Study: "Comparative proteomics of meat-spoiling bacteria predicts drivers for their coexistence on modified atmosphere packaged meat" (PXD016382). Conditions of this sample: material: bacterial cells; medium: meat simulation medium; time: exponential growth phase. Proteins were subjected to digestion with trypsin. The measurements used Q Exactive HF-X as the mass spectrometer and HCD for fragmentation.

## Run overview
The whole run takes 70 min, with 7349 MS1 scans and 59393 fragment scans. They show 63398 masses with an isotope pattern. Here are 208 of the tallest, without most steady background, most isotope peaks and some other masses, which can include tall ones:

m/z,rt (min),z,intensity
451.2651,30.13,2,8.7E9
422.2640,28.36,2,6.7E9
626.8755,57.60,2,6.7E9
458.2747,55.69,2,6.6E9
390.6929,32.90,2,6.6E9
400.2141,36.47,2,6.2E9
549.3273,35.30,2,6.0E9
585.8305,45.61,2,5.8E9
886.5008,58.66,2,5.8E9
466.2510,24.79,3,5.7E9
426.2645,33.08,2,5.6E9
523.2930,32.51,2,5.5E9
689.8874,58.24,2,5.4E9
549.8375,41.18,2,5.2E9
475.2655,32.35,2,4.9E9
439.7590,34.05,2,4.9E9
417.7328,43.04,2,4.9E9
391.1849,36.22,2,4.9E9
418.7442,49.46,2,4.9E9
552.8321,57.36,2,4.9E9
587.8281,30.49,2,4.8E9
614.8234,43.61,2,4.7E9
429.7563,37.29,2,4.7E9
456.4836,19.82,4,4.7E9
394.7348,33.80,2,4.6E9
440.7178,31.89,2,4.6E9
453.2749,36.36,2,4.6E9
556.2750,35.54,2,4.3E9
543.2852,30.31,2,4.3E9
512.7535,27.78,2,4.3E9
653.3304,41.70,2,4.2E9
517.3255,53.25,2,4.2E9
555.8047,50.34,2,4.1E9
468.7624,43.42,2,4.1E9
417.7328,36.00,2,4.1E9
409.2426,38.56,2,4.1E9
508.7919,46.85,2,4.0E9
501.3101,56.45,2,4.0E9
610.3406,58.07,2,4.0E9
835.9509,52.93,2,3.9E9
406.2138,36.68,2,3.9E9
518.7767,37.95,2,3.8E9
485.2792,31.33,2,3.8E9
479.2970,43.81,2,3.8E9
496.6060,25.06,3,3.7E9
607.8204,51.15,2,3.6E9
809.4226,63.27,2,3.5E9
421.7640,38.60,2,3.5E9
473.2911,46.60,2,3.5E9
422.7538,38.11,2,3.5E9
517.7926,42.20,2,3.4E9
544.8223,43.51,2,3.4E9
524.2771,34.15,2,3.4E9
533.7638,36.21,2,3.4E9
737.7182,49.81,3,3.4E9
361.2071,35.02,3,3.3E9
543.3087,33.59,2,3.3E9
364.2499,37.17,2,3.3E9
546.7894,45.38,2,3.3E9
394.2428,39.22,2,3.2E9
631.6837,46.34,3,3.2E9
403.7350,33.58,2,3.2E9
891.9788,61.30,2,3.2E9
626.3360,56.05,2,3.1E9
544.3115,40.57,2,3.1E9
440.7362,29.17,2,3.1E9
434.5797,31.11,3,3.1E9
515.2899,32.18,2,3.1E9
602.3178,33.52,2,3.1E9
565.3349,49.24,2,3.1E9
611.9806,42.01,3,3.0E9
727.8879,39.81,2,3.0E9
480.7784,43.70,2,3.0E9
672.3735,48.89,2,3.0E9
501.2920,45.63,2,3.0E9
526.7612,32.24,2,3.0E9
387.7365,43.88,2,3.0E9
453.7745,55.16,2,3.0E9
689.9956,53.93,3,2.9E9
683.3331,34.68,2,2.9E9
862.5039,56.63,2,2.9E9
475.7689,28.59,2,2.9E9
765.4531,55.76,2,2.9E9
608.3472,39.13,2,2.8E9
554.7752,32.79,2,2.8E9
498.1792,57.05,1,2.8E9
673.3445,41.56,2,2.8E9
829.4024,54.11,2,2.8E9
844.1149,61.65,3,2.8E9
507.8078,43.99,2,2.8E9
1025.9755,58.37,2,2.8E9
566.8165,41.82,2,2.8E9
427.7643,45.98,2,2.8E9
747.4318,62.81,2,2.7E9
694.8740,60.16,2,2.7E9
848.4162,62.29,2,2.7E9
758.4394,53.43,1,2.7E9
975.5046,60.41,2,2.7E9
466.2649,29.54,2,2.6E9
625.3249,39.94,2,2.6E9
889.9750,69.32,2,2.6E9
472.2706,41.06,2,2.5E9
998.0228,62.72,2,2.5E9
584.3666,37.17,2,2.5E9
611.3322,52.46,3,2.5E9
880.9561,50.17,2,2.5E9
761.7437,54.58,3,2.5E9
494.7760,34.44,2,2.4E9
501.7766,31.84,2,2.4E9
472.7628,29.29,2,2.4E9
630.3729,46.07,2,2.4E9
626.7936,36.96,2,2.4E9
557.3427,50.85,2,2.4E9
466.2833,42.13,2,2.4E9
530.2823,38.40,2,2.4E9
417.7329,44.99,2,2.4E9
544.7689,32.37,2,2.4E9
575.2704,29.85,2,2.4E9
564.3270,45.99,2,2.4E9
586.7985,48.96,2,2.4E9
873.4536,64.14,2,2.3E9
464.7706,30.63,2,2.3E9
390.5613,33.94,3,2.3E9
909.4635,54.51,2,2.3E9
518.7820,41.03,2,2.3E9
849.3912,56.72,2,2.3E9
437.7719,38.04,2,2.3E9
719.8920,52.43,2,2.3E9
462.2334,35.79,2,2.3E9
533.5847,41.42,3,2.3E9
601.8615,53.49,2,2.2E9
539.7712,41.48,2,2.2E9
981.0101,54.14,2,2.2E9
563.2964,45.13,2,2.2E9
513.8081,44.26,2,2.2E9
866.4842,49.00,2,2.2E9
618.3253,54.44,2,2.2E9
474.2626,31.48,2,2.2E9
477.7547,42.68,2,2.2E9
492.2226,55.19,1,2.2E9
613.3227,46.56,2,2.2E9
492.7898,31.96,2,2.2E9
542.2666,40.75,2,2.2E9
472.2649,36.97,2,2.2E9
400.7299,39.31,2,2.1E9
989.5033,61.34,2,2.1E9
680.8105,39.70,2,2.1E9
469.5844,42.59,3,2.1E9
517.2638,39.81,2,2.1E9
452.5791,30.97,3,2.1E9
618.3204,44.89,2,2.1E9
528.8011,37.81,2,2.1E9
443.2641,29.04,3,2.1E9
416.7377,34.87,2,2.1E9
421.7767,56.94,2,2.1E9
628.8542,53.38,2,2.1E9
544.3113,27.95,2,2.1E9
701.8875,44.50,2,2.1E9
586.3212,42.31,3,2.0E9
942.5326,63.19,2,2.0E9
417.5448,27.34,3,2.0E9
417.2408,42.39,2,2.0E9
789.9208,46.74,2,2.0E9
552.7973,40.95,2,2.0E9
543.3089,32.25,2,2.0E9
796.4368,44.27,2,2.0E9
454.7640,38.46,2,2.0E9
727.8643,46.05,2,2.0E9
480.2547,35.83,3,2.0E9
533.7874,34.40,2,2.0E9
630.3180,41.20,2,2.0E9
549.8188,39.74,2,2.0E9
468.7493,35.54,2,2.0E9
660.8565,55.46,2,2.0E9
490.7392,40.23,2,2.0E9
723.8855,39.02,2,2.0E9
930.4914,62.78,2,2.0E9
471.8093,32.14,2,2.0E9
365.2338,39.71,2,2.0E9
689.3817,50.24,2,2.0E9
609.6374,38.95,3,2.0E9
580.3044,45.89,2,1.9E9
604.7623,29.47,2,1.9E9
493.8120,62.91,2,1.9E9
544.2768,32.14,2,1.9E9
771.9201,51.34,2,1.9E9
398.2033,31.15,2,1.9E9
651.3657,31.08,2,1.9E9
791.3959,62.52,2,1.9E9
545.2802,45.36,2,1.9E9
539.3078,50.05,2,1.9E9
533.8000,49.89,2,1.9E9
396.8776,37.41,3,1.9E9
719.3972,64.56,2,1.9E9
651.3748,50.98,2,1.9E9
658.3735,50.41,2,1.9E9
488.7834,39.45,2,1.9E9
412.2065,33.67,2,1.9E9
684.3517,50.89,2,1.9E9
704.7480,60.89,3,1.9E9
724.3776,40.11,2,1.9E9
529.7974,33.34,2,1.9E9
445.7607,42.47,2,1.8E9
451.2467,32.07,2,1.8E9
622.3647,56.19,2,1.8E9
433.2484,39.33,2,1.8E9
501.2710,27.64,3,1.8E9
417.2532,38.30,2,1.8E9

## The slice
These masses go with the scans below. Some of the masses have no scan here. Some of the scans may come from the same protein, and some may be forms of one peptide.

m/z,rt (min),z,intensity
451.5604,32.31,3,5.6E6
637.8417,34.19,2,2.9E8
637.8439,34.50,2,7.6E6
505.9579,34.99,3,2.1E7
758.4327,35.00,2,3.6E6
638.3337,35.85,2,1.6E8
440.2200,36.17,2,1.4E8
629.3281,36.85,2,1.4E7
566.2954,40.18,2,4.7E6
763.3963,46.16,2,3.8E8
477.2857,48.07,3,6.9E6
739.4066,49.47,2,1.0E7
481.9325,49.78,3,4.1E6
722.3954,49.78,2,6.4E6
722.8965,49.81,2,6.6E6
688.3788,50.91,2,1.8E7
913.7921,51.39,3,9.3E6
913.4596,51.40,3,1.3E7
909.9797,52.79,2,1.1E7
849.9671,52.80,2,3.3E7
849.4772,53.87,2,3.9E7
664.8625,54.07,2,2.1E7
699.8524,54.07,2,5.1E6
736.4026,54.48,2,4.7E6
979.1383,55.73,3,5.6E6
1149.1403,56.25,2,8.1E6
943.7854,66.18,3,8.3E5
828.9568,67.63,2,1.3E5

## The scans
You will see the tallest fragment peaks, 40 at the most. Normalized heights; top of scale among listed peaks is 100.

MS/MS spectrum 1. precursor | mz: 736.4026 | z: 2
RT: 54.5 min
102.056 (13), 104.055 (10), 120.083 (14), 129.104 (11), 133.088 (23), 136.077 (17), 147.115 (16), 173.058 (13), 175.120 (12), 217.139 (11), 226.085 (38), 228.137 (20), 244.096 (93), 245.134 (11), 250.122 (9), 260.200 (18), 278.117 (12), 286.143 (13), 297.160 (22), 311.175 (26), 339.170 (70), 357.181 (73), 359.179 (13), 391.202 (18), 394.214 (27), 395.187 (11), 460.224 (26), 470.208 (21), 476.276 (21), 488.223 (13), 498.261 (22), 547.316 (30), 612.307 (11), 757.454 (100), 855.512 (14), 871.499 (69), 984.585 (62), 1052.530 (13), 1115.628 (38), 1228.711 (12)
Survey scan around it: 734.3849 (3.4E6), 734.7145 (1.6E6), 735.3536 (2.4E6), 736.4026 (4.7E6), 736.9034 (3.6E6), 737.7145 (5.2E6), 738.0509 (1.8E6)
Possible identities: {"ENLMLNPIATDIK": "almost certain, 99%"}
Fragment matches: 102.06 = a1, 104.06 = Imm-M, 129.10 = y1-H2O, 147.12 = y1, 217.14 = internal-LM-CO, 226.09 = b2-H2O, 228.14 = internal-NL, 244.10 = b2, 245.13 = internal-LM, 260.20 = y2, 339.17 = b3-H2O, 357.18 = b3, 359.18 = internal-NLM, 470.21 = b4-H2O, 476.28 = y4, 488.22 = b4, 498.26 = internal-PIATD, 547.32 = y5, 757.45 = y7, 871.50 = y8, 984.59 = y9, 1115.63 = y10, 1228.71 = y11

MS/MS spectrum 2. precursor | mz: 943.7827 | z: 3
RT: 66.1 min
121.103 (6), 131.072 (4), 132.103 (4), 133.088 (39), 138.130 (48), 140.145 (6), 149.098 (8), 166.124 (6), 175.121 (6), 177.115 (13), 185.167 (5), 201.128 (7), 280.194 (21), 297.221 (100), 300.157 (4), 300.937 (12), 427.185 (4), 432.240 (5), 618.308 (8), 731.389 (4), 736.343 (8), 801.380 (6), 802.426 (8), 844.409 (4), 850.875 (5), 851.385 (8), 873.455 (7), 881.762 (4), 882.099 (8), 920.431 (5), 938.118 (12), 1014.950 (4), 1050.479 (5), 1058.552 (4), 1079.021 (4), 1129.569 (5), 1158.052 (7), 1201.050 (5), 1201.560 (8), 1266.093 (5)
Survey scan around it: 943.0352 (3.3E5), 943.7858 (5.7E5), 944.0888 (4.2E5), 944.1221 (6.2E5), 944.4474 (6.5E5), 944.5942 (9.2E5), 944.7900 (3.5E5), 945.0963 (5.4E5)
Possible identities: {"ADIESGTGFLLTLDNDANAAALGEAWR with a calcium ion in place of two protons (+37.947 Da) (unlocalised)": "about even, 40%"}
Fragment matches: 175.12 = y1, 300.16 = b3, 432.24 = y3, 618.31 = y5, 731.39 = y6, 802.43 = y7, 873.46 = y8, 881.76 = y25+++, 882.10 = y25+++ iso1, 938.12 = precursor-NH3+++, 1058.55 = y10, 1129.57 = y11, 1201.05 = y23++, 1201.56 = y23++ iso1

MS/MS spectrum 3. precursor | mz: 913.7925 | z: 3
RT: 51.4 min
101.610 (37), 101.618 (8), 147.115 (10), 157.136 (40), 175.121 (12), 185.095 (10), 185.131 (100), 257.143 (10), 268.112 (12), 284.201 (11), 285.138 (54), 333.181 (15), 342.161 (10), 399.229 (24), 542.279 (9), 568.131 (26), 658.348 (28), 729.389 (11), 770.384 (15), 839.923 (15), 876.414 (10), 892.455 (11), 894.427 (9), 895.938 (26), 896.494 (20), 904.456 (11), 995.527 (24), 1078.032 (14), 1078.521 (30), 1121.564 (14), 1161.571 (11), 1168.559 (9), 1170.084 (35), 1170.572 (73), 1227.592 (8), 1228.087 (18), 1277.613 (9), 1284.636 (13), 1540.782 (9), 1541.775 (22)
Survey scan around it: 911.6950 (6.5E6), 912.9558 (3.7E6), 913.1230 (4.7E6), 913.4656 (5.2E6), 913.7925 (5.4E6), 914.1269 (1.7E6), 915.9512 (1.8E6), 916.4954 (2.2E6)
Possible identities: {"IAVDPSPATVHVSGISQSDWENNWK picked at isotope +2": "more likely than not, 70%", "IAVDPSPATVHVSGISQ[Deamidated]SDWENNWK picked at isotope +1": "less likely, 15%"}
The extra dalton could be deamidation or an isotope peak.
Fragment matches (first sequence): 147.12 = y1, 157.14 = a2, 185.13 = b2, 284.20 = b3, 399.23 = b4, 876.41 = y6, 1078.03 = y19++, 1227.59 = y22++, 1228.09 = y22++ iso1

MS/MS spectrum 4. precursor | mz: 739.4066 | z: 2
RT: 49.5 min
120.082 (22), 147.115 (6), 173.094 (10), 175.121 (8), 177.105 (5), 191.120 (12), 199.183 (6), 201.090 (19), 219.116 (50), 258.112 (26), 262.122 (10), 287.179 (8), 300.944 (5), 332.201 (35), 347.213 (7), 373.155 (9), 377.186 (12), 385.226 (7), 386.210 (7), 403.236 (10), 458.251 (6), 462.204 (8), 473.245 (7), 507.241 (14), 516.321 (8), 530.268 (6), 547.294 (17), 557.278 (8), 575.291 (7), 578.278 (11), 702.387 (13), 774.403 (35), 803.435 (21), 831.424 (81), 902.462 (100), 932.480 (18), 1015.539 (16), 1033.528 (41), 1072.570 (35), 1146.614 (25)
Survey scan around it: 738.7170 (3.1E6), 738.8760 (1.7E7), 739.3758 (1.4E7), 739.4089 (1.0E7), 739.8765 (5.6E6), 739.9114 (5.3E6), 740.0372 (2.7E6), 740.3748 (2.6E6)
Possible identities: {"FAILTETGEIQQK": "almost certain, 99%"}
Fragment matches: 120.08 = Imm-F, 147.12 = y1, 191.12 = a2, 219.12 = b2, 332.20 = b3, 385.23 = y3-H2O, 386.21 = y3-NH3, 403.24 = y3, 516.32 = y4, 702.39 = y6, 803.44 = y7, 932.48 = y8, 1033.53 = y9, 1146.61 = y10

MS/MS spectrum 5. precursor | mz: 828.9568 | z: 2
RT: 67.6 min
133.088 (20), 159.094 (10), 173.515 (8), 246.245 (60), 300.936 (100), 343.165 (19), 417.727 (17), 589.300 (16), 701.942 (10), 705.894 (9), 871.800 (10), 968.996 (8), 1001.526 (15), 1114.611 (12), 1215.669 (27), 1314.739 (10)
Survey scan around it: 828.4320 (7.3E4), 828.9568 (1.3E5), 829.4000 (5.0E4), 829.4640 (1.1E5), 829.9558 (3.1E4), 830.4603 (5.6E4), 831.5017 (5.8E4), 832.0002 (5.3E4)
Possible identities: no reliable match

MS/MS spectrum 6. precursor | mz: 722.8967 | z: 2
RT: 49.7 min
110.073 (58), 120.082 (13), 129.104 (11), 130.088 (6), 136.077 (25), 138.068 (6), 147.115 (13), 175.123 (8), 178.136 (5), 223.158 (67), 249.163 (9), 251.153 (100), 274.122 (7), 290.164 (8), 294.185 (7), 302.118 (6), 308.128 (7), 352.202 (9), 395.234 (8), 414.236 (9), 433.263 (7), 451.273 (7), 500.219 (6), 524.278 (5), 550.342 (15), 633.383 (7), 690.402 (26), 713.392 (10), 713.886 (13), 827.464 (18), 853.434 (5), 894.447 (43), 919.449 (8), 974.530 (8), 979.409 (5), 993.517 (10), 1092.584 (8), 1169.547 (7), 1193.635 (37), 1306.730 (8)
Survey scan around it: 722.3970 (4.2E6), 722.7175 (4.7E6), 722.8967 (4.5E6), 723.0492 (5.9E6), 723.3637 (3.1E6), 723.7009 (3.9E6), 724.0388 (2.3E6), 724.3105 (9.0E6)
Possible identities: {"HLTVVPSWETFK picked at isotope +1": "almost certain, 99%"}
Fragment matches: 110.07 = Imm-H, 120.08 = Imm-F, 129.10 = y1-H2O, 130.09 = y1-NH3, 147.12 = y1, 223.16 = a2, 251.15 = b2, 274.12 = internal-SW, 294.19 = y2, 352.20 = b3, 395.23 = y3, 433.26 = b4-H2O, 451.27 = b4, 500.22 = internal-PSWE, 524.28 = y4, 550.34 = b5, 713.39 = precursor-H2O++, 713.89 = precursor-NH3++, 894.45 = y7, 993.52 = y8, 1092.58 = y9, 1193.64 = y10, 1306.73 = y11

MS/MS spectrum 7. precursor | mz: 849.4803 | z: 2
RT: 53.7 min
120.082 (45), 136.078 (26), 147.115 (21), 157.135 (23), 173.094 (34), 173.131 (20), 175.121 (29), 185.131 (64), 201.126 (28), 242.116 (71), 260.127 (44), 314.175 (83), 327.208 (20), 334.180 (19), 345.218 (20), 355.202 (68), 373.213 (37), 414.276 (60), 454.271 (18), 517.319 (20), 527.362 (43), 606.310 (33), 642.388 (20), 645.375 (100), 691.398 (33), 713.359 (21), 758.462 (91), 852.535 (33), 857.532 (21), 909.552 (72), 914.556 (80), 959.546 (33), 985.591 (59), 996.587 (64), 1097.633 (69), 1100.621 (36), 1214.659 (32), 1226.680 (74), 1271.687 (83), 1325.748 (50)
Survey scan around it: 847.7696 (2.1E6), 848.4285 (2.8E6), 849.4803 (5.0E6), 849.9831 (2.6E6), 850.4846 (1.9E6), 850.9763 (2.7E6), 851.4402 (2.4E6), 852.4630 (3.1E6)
Possible identities: {"LAELGNDAGVIGAASLAR": "highly likely, 90%"}
Fragment matches: 157.14 = a2, 173.13 = internal-SL-CO, 175.12 = y1, 185.13 = b2, 201.13 = internal-SL, 314.18 = b3, 327.21 = internal-GVIG, 517.32 = y5, 645.38 = y7, 713.36 = b7, 758.46 = y8, 857.53 = y9, 914.56 = y10, 985.59 = y11, 1100.62 = y12, 1214.66 = y13, 1271.69 = y14

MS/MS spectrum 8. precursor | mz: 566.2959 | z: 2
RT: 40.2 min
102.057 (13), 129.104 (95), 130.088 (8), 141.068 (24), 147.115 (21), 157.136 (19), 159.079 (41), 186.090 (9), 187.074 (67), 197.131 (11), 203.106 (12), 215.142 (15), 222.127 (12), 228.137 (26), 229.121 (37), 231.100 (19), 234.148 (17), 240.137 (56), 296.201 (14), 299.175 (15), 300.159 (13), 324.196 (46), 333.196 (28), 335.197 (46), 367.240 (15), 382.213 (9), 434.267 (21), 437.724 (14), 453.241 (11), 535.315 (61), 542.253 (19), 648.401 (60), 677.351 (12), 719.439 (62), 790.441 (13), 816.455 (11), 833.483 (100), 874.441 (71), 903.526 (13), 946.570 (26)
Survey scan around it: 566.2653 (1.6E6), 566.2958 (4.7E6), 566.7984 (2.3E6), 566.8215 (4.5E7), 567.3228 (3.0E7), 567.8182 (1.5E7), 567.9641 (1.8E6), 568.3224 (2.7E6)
Possible identities: no peptide assigned

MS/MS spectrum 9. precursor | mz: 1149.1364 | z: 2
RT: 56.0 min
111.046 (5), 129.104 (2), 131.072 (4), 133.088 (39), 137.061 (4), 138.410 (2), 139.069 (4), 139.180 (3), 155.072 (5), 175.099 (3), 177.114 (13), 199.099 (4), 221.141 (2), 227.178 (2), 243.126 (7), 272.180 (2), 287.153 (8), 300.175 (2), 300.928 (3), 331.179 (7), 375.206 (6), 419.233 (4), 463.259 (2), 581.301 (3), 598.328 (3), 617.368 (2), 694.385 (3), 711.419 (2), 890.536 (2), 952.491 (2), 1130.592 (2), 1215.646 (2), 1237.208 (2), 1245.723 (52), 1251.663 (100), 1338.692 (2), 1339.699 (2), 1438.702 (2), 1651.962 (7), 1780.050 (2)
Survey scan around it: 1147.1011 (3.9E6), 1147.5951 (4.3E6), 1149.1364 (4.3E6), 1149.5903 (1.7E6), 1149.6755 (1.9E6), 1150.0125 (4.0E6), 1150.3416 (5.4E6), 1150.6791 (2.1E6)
Possible identities: unknown

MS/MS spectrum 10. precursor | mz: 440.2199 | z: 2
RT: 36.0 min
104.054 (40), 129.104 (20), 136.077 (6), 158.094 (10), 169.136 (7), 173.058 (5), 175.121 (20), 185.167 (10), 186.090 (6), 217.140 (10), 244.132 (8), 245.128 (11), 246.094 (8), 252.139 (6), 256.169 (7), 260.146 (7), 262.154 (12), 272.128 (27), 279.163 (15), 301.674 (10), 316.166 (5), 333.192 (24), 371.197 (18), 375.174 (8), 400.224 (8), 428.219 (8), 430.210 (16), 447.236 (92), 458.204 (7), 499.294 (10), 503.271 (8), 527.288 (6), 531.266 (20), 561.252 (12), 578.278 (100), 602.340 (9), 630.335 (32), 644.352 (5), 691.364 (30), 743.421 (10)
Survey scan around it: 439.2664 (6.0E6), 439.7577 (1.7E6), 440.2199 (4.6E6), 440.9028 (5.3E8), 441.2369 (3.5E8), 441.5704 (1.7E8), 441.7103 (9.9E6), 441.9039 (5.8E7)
Possible identities: {"DGDFLANK": "about even, 55%"}
Fragment matches: 173.06 = b2, 244.13 = y2-NH3

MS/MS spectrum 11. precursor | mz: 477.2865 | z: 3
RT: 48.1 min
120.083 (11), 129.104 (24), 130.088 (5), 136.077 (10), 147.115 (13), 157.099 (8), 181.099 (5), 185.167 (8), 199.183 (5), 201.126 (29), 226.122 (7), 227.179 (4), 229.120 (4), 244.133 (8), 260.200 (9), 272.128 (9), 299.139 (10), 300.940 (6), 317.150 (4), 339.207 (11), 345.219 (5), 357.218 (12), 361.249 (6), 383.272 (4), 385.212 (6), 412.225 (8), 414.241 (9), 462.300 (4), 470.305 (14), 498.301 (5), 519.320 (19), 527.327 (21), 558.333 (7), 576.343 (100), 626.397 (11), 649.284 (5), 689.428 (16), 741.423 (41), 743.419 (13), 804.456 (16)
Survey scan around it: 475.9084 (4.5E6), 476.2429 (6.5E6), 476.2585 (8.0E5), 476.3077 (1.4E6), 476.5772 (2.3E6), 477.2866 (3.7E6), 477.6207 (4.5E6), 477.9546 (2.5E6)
Possible identities: {"DKLIGVDLGGTTIK": "almost certain, 99%"}
Fragment matches: 129.10 = y1-H2O, 130.09 = y1-NH3, 147.12 = y1, 157.10 = internal-GV, 199.18 = internal-LI-CO, 201.13 = internal-DL-CO, 226.12 = b2-H2O, 227.18 = internal-LI, 229.12 = internal-DL, 244.13 = b2, 260.20 = y2, 272.13 = internal-GVD, 317.15 = internal-GGTT, 339.21 = b3-H2O, 345.22 = y7++, 357.22 = b3, 361.25 = y3, 383.27 = internal-LIGV, 385.21 = internal-IGVD, 462.30 = y4, 470.31 = b4, 519.32 = y5, 527.33 = b5, 558.33 = y6-H2O, 576.34 = y6, 626.40 = b6, 689.43 = y7, 741.42 = b7, 804.46 = y8

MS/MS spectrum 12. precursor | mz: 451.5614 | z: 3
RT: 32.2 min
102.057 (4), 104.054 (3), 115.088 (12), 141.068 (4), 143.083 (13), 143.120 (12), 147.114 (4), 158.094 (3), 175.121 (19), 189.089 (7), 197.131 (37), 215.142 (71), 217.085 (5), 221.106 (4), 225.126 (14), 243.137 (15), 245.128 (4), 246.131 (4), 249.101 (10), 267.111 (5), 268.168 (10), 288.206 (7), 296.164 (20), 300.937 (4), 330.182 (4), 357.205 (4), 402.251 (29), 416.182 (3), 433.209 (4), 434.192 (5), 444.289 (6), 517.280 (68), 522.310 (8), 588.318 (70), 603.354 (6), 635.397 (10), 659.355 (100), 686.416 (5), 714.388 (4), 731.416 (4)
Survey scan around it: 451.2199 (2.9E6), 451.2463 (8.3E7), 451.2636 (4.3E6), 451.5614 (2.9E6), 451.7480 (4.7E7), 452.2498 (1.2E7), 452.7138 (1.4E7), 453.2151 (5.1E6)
Possible identities: unknown

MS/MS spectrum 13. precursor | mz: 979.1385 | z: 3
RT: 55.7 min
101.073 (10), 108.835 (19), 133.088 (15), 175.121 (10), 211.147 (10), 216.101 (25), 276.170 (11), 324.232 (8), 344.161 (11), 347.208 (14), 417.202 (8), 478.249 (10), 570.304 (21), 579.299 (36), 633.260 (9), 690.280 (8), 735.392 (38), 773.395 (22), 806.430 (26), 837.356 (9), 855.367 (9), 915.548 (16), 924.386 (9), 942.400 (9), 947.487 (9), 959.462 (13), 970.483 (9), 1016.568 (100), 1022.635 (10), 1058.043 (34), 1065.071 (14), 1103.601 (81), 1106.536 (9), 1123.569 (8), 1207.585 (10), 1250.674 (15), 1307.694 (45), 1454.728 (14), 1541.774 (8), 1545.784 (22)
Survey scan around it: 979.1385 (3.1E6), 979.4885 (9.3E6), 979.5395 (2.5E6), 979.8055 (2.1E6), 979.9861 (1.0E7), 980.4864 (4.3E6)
Possible identities: {"SQQSEEMPIIMDPQLTFGTGTHETTR picked at isotope +1": "highly likely, 90%"}
Fragment matches: 101.07 = Imm-Q, 175.12 = y1, 216.10 = b2, 276.17 = y2, 324.23 = internal-PII, 344.16 = b3, 570.30 = internal-PIIMD, 773.40 = y14++, 959.46 = y9, 1058.04 = y19++, 1106.54 = y10, 1123.57 = y20++, 1207.59 = y11, 1545.78 = y14

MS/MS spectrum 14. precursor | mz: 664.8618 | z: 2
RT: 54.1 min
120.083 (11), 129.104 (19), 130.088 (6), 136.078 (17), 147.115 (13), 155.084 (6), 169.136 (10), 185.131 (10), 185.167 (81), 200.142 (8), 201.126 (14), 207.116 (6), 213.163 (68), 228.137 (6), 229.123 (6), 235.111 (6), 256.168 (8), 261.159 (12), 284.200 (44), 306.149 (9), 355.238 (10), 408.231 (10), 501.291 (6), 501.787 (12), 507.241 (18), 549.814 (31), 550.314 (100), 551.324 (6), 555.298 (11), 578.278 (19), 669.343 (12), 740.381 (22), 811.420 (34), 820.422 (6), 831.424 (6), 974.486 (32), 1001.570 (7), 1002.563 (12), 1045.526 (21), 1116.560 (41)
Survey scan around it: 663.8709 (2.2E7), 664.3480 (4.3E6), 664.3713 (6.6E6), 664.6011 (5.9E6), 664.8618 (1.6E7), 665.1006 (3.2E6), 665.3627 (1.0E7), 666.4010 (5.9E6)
Possible identities: {"VLAAYAANFFNK": "almost certain, 99%"}
Fragment matches: 120.08 = Imm-F, 129.10 = y1-H2O, 130.09 = y1-NH3, 136.08 = Imm-Y, 147.12 = y1, 185.13 = internal-LA, 185.17 = a2, 207.12 = internal-AY-CO, 213.16 = b2, 235.11 = internal-AY, 256.17 = internal-LAA, 261.16 = y2, 284.20 = b3, 306.15 = internal-AAY, 355.24 = b4, 408.23 = y3, 555.30 = y4, 669.34 = y5, 740.38 = y6, 811.42 = y7, 974.49 = y8, 1045.53 = y9, 1116.56 = y10

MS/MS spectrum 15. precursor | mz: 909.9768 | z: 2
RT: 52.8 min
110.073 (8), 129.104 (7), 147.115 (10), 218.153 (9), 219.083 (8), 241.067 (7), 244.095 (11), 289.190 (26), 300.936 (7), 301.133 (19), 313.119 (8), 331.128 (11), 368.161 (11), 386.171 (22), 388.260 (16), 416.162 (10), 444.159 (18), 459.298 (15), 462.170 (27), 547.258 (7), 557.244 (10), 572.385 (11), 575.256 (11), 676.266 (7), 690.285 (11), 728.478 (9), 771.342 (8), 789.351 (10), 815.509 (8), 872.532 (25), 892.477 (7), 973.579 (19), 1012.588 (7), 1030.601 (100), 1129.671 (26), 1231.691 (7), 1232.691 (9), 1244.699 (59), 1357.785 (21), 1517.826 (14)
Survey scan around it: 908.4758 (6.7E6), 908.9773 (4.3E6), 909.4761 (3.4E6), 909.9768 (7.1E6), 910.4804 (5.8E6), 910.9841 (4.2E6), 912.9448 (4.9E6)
Possible identities: {"GGESMIDVGTGSGVLAVAAK": "almost certain, 99%"}
Fragment matches: 129.10 = y1-H2O, 147.12 = y1, 218.15 = y2, 219.08 = internal-SM, 244.10 = b3, 289.19 = y3, 313.12 = b4-H2O, 331.13 = b4, 388.26 = y4, 444.16 = b5-H2O, 459.30 = y5, 462.17 = b5, 547.26 = a6, 557.24 = b6-H2O, 572.39 = y6, 575.26 = b6, 690.29 = b7, 728.48 = y8, 771.34 = b8-H2O, 789.35 = b8, 815.51 = y9, 872.53 = y10, 973.58 = y11, 1012.59 = y12-H2O, 1030.60 = y12, 1129.67 = y13, 1244.70 = y14, 1357.79 = y15

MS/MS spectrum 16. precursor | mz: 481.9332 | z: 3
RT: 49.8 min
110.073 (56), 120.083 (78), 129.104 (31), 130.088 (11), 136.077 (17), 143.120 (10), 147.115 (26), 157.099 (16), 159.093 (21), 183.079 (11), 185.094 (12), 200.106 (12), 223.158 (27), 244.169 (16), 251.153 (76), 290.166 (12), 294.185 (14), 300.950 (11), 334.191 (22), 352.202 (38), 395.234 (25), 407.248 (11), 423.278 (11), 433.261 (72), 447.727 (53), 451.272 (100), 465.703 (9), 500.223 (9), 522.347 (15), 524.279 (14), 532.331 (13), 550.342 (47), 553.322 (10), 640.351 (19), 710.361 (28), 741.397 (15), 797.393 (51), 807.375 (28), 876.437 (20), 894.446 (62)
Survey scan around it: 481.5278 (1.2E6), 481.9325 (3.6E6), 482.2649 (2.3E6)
Possible identities: {"HLTVVPSWETFK": "almost certain, 99%"}
Fragment matches: 110.07 = Imm-H, 120.08 = Imm-F, 129.10 = y1-H2O, 130.09 = y1-NH3, 147.12 = y1, 157.10 = internal-PS-CO, 159.09 = Imm-W, 185.09 = internal-PS, 223.16 = a2, 251.15 = b2, 294.19 = y2, 334.19 = b3-H2O, 352.20 = b3, 395.23 = y3, 423.28 = a4, 433.26 = b4-H2O, 447.73 = y7++, 451.27 = b4, 500.22 = internal-PSWE, 522.35 = a5, 524.28 = y4, 532.33 = b5-H2O, 550.34 = b5, 710.36 = y5, 797.39 = y6, 876.44 = y7-H2O, 894.45 = y7

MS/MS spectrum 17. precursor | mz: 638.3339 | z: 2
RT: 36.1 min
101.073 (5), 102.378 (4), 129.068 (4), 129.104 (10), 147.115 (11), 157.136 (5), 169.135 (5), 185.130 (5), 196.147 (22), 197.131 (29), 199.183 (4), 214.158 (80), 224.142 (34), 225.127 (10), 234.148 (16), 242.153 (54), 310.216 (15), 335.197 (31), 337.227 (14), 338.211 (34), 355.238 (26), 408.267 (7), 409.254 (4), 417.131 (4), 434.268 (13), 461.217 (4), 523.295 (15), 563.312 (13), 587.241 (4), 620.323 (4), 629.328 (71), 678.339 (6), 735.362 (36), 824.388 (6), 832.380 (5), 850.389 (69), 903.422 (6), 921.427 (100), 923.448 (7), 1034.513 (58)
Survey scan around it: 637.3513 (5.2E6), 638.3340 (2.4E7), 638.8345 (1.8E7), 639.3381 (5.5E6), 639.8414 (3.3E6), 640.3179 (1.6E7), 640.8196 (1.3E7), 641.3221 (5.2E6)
Possible identities: {"QLIADGDEVTSK": "almost certain, 99%"}
Fragment matches: 101.07 = a1, 129.10 = y1-H2O, 147.12 = y1, 157.14 = internal-IA-CO, 185.13 = internal-IA, 214.16 = a2, 224.14 = b2-H2O, 225.13 = b2-NH3, 234.15 = y2, 242.15 = b2, 335.20 = y3, 337.23 = b3-H2O, 338.21 = b3-NH3, 355.24 = b3, 408.27 = b4-H2O, 409.25 = b4-NH3, 417.13 = internal-DGDE, 434.27 = y4, 461.22 = y9++, 523.30 = b5-H2O, 563.31 = y5, 629.33 = precursor-H2O++, 678.34 = y6, 735.36 = y7, 824.39 = b8-H2O, 832.38 = y8-H2O, 850.39 = y8, 903.42 = y9-H2O, 921.43 = y9, 1034.51 = y10

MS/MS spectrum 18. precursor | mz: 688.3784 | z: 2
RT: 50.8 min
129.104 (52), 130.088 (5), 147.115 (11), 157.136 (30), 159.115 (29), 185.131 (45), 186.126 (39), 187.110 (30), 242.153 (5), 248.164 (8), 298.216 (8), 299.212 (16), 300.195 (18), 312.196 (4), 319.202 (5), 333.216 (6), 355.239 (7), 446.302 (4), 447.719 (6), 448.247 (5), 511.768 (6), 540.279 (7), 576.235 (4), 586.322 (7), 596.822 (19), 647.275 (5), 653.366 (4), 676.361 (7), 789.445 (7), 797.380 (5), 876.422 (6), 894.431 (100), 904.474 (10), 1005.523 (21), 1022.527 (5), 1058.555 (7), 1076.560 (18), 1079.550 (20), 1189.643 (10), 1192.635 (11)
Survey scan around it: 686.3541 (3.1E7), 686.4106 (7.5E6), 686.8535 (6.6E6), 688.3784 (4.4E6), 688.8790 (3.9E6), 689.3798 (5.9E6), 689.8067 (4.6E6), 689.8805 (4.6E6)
Possible identities: {"SVLATDIDDISVK": "almost certain, 99%"}
Fragment matches: 129.10 = y1-H2O, 130.09 = y1-NH3, 147.12 = y1, 159.12 = a2, 187.11 = b2, 300.20 = b3, 333.22 = y3, 446.30 = y4, 586.32 = y11-H2O++, 676.36 = y6, 789.45 = y7, 904.47 = y8, 1005.52 = y9, 1058.56 = y10-H2O, 1076.56 = y10, 1189.64 = y11

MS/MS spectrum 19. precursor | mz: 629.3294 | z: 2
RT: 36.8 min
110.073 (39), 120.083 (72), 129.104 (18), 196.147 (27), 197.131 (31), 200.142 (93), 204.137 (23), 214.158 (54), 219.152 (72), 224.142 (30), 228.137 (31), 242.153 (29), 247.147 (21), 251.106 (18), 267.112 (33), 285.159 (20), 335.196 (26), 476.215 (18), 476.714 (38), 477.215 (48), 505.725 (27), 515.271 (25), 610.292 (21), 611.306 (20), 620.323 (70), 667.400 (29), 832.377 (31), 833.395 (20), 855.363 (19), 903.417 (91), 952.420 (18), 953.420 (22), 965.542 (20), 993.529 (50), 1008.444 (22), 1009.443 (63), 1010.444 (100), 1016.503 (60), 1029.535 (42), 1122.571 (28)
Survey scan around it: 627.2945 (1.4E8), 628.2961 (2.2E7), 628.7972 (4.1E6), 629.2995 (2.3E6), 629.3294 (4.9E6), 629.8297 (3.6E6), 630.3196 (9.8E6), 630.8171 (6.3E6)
Possible identities: {"QLIAN[Ammonia-loss]GDEVTSK": "less likely, 35%"}
Fragment matches: 129.10 = y1-H2O, 214.16 = a2, 224.14 = b2-H2O, 242.15 = b2, 335.20 = y3, 620.32 = precursor-H2O++, 832.38 = y8, 903.42 = y9, 1016.50 = y10

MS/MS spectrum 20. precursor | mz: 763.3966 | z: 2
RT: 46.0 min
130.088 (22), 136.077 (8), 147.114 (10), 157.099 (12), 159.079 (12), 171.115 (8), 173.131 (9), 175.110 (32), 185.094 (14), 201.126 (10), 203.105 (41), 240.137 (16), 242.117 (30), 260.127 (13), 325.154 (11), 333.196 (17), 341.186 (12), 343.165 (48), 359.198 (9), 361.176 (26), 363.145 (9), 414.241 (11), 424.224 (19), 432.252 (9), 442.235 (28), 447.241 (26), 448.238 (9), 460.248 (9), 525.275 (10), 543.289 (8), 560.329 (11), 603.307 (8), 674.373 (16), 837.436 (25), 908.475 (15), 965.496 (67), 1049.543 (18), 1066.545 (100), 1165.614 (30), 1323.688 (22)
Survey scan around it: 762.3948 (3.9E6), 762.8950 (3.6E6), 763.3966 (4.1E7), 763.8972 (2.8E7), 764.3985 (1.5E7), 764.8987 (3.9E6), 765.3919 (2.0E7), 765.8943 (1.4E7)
Possible identities: {"TTGTVTGAYNLNWK": "almost certain, 99%"}
Fragment matches: 130.09 = y1-NH3, 136.08 = Imm-Y, 147.11 = y1, 159.08 = internal-TG, 173.13 = internal-TV-CO, 175.11 = a2, 185.09 = b2-H2O, 201.13 = internal-TV, 203.11 = b2, 242.12 = b3-H2O, 260.13 = b3, 333.20 = y2, 343.17 = b4-H2O, 359.20 = internal-TGTV, 361.18 = b4, 432.25 = a5, 442.24 = b5-H2O, 447.24 = y3, 460.25 = b5, 543.29 = b6-H2O, 560.33 = y4, 674.37 = y5, 837.44 = y6, 908.48 = y7, 965.50 = y8, 1066.55 = y9, 1165.61 = y10, 1323.69 = y12

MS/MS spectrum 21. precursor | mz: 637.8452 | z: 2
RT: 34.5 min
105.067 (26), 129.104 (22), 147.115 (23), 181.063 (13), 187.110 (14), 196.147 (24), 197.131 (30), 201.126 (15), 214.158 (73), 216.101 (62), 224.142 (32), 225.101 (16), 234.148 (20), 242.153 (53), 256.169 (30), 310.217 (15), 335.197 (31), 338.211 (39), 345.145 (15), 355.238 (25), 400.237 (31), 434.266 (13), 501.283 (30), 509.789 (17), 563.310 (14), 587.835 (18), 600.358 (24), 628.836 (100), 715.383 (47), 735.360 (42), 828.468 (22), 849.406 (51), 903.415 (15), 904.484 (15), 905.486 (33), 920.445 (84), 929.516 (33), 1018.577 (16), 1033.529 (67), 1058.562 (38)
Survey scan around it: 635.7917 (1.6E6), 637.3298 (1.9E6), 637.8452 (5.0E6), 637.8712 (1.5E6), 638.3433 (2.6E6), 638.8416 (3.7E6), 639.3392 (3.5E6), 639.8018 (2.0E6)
Possible identities: {"QLIANGDEVTSK": "highly likely, 90%"}
Fragment matches: 129.10 = y1-H2O, 147.12 = y1, 201.13 = internal-VT, 214.16 = a2, 224.14 = b2-H2O, 234.15 = y2, 242.15 = b2, 335.20 = y3, 338.21 = b3-NH3, 355.24 = b3, 434.27 = y4, 563.31 = y5, 628.84 = precursor-H2O++, 735.36 = y7, 849.41 = y8, 903.42 = y9-NH3, 920.45 = y9, 1033.53 = y10

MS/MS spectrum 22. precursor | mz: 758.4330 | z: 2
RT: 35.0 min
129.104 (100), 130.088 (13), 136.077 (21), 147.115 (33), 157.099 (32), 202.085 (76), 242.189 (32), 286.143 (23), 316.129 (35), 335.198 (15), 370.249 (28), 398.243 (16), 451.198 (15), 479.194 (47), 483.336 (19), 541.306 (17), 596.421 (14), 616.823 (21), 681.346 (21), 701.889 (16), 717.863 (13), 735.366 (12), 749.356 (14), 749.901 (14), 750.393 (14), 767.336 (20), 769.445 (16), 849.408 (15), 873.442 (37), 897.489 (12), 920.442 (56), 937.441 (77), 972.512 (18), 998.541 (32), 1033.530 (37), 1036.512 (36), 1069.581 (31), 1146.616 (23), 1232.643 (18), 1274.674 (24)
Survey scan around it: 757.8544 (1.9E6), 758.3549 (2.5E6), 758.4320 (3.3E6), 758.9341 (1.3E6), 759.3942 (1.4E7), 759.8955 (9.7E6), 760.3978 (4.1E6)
Against scan 21, this peptide measures about 241.18 Da heavier. Recurring here: that scan's y1, y3, y7, y8, y9 and y10. Moved by the same mass: that scan's b2 to 483.34 (b4 here), b3 to 596.42 (b5 here).
Possible identities: {"LKQLIANGDEVTSK": "almost certain, 99%"}
Fragment matches: 129.10 = y1-H2O, 130.09 = y1-NH3, 147.12 = y1, 242.19 = b2, 335.20 = y3, 370.25 = b3, 483.34 = b4, 596.42 = b5, 701.89 = y13++, 735.37 = y7, 849.41 = y8, 920.44 = y9, 1033.53 = y10, 1146.62 = y11, 1274.67 = y12
Probably mixed in: NSNYVGIEQDTM[Oxidation]K (2+), giving 202.09 = b2, 316.13 = b3, 479.19 = b4, 767.34 = y6, 937.44 = y8, 1036.51 = y9

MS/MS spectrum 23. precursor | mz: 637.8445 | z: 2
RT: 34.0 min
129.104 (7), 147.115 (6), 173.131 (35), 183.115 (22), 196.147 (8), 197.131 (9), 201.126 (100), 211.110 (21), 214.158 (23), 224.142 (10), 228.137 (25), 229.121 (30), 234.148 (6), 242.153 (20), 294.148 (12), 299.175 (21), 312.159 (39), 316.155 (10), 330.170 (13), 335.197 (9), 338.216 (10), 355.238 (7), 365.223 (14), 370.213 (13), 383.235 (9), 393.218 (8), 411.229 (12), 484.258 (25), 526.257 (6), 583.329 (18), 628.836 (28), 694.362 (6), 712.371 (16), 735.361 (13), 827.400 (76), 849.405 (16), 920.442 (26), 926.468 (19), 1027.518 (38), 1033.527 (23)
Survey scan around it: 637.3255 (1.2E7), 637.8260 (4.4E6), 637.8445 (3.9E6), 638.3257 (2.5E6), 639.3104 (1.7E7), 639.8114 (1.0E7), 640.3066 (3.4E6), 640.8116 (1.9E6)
Same precursor as scan 21 and at about the same time. The peaks in common include that scan's b3, y1, y2, y3, y7, y8, y9 and y10.
Possible identities: {"QLIANGDEVTSK": "almost certain, 99%"}
Fragment matches: 129.10 = y1-H2O, 147.12 = y1, 214.16 = a2, 224.14 = b2-H2O, 234.15 = y2, 242.15 = b2, 299.18 = internal-IAN, 312.16 = internal-EVT-H2O, 330.17 = internal-EVT, 335.20 = y3, 355.24 = b3, 628.84 = precursor-H2O++, 694.36 = b7-H2O, 712.37 = b7, 735.36 = y7, 849.41 = y8, 920.44 = y9, 1033.53 = y10

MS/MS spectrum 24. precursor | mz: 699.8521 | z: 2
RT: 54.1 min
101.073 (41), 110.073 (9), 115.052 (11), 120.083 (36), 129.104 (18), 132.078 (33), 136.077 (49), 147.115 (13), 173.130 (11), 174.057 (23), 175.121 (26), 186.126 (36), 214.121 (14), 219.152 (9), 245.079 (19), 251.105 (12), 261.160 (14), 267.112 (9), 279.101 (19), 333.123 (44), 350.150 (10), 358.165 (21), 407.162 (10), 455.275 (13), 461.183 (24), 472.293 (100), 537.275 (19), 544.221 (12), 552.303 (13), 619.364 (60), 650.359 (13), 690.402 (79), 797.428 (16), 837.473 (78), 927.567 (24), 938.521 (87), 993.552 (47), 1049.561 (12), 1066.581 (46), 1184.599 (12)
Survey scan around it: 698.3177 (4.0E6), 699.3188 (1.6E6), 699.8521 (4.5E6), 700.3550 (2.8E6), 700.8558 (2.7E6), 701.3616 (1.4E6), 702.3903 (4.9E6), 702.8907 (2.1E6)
Possible identities: {"NW[Dioxidation]QTFAFPTVR": "highly likely, 90%"}
Fragment matches: 101.07 = Imm-Q, 120.08 = Imm-F, 175.12 = y1, 333.12 = b2, 461.18 = b3, 472.29 = y4, 544.22 = b4-H2O, 619.36 = y5, 690.40 = y6, 837.47 = y7, 938.52 = y8, 1049.56 = y9-NH3, 1066.58 = y9

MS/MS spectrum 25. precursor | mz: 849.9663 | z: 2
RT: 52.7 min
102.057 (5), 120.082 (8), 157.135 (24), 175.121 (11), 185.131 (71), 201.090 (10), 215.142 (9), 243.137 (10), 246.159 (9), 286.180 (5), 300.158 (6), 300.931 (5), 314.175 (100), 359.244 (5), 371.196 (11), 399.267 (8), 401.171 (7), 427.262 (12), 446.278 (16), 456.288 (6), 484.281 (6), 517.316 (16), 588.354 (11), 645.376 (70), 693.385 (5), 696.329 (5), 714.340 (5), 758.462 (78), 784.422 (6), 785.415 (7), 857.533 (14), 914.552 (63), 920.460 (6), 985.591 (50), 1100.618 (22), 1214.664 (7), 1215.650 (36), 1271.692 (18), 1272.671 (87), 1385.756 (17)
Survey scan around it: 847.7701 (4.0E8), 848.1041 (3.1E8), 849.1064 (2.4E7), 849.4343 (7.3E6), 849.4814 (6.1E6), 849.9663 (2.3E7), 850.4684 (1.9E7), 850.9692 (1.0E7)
Relative to scan 7, the neutral mass is about 0.97 Da heavier. The peaks in common include that scan's y1, y5, y7, y8, y9, y10, y11 and y12. Moved by the same mass: that scan's b7 to 714.34, y13 to 1215.65, y14 to 1272.67.
Possible identities: {"LAELGN[Deamidated]DAGVIGAASLAR": "almost certain, 99%"}
Fragment matches: 102.06 = Imm-E, 157.14 = a2, 175.12 = y1, 185.13 = b2, 201.09 = internal-AE, 215.14 = internal-EL-CO, 243.14 = internal-EL, 246.16 = y2, 286.18 = a3, 300.16 = internal-ELG, 314.18 = b3, 359.24 = y3, 371.20 = internal-AELG, 399.27 = a4, 401.17 = internal-LGN[Deamidated]D, 427.26 = b4, 446.28 = y4, 456.29 = a5, 484.28 = b5, 517.32 = y5, 588.35 = y6, 645.38 = y7, 693.39 = y15++, 696.33 = b7-H2O, 714.34 = b7, 758.46 = y8, 784.42 = y17-H2O++, 857.53 = y9, 914.55 = y10, 985.59 = y11, 1100.62 = y12, 1215.65 = y13, 1272.67 = y14, 1385.76 = y15

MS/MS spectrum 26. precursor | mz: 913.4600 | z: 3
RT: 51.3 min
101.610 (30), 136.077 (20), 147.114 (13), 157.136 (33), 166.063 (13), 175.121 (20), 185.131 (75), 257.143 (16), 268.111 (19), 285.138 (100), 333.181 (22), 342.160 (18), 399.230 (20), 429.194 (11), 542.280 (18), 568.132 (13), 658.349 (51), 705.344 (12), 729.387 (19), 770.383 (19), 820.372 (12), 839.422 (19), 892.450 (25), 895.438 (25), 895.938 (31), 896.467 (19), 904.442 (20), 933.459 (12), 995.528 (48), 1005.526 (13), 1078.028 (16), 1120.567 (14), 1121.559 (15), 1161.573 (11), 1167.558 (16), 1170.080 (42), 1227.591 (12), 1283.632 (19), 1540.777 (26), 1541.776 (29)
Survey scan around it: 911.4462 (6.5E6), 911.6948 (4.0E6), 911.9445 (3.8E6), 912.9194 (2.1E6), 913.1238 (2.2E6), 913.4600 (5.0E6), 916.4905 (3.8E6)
Possible identities: {"IAVDPSPATVHVSGISQSDWENNWK picked at isotope +1": "about even, 60%"}
Fragment matches: 147.11 = y1, 157.14 = a2, 185.13 = b2, 399.23 = b4, 1078.03 = y19++, 1170.08 = y21++, 1227.59 = y22++

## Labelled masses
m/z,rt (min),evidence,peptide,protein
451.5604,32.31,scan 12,unlabelled,-
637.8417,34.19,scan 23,QLIANGDEVTSK,Glucokinase (A0A9Q3SW24)
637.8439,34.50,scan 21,QLIANGDEVTSK,Glucokinase (A0A9Q3SW24)
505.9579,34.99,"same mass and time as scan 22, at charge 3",LKQLIANGDEVTSK,Glucokinase (A0A9Q3SW24)
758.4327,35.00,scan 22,LKQLIANGDEVTSK,Glucokinase (A0A9Q3SW24)
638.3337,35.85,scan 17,QLIADGDEVTSK,Glucokinase (A0A9Q3SW24) (or a close relative)
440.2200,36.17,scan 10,DGDFLANK (uncertain),"Glucokinase (A0A9Q3SW24), if the peptide is right"
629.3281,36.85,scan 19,QLIAN[Ammonia-loss]GDEVTSK (only a guess),"Glucokinase (A0A9Q3SW24), if the peptide is right"
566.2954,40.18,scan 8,unlabelled,-
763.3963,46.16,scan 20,TTGTVTGAYNLNWK,Glucokinase (A0A9Q3SW24)
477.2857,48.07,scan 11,DKLIGVDLGGTTIK,Glucokinase (A0A9Q3SW24)
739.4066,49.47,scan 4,FAILTETGEIQQK,Glucokinase (A0A9Q3SW24)
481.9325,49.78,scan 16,HLTVVPSWETFK,prmA
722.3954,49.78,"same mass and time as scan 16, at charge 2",HLTVVPSWETFK,prmA
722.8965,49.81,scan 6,HLTVVPSWETFK picked at isotope +1,prmA
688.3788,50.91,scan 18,SVLATDIDDISVK,prmA
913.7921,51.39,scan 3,IAVDPSPATVHVSGISQSDWENNWK picked at isotope +2 (uncertain),prmA
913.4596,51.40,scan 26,IAVDPSPATVHVSGISQSDWENNWK picked at isotope +1 (uncertain),"prmA, if the peptide is right"
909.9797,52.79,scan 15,GGESMIDVGTGSGVLAVAAK,prmA
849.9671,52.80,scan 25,LAELGN[Deamidated]DAGVIGAASLAR,Glucokinase (A0A9Q3SW24)
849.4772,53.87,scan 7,LAELGNDAGVIGAASLAR,Glucokinase (A0A9Q3SW24)
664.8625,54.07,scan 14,VLAAYAANFFNK,Aquaporin (A0A9Q3XSV2)
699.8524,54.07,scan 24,NW[Dioxidation]QTFAFPTVR,Glucokinase (A0A9Q3SW24)
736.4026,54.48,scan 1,ENLMLNPIATDIK,prmA
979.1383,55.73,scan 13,SQQSEEMPIIMDPQLTFGTGTHETTR picked at isotope +1,prmA
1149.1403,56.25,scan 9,unlabelled,-
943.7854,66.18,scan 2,ADIESGTGFLLTLDNDANAAALGEAWR + a calcium ion in place of two protons (+37.947 Da) (site open) (only a guess),"Glucokinase (A0A9Q3SW24), if the peptide is right"
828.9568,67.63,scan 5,unlabelled,-

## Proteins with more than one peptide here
- Scans 1, 3, 6, 13, 15, 16 and 18: 6 peptides of Ribosomal protein L11 methyltransferase (prmA, A0A9Q3SYN9). These scans cover residues 67-91, 102-139, 151-170, 176-188 and 192-204 of its 291 residues. Scan 26 may belong here too.
- Scans 4, 7, 11, 17, 20, 21, 22, 23, 24 and 25: 8 peptides of Glucokinase (KIJ12_02185, A0A9Q3SW24). These scans cover residues 4-30, 80-93, 211-224, 284-294 and 301-318 of its 322 residues. 1 of the peptides could also come from a close relative. Scans 2, 10 and 19 may belong here too.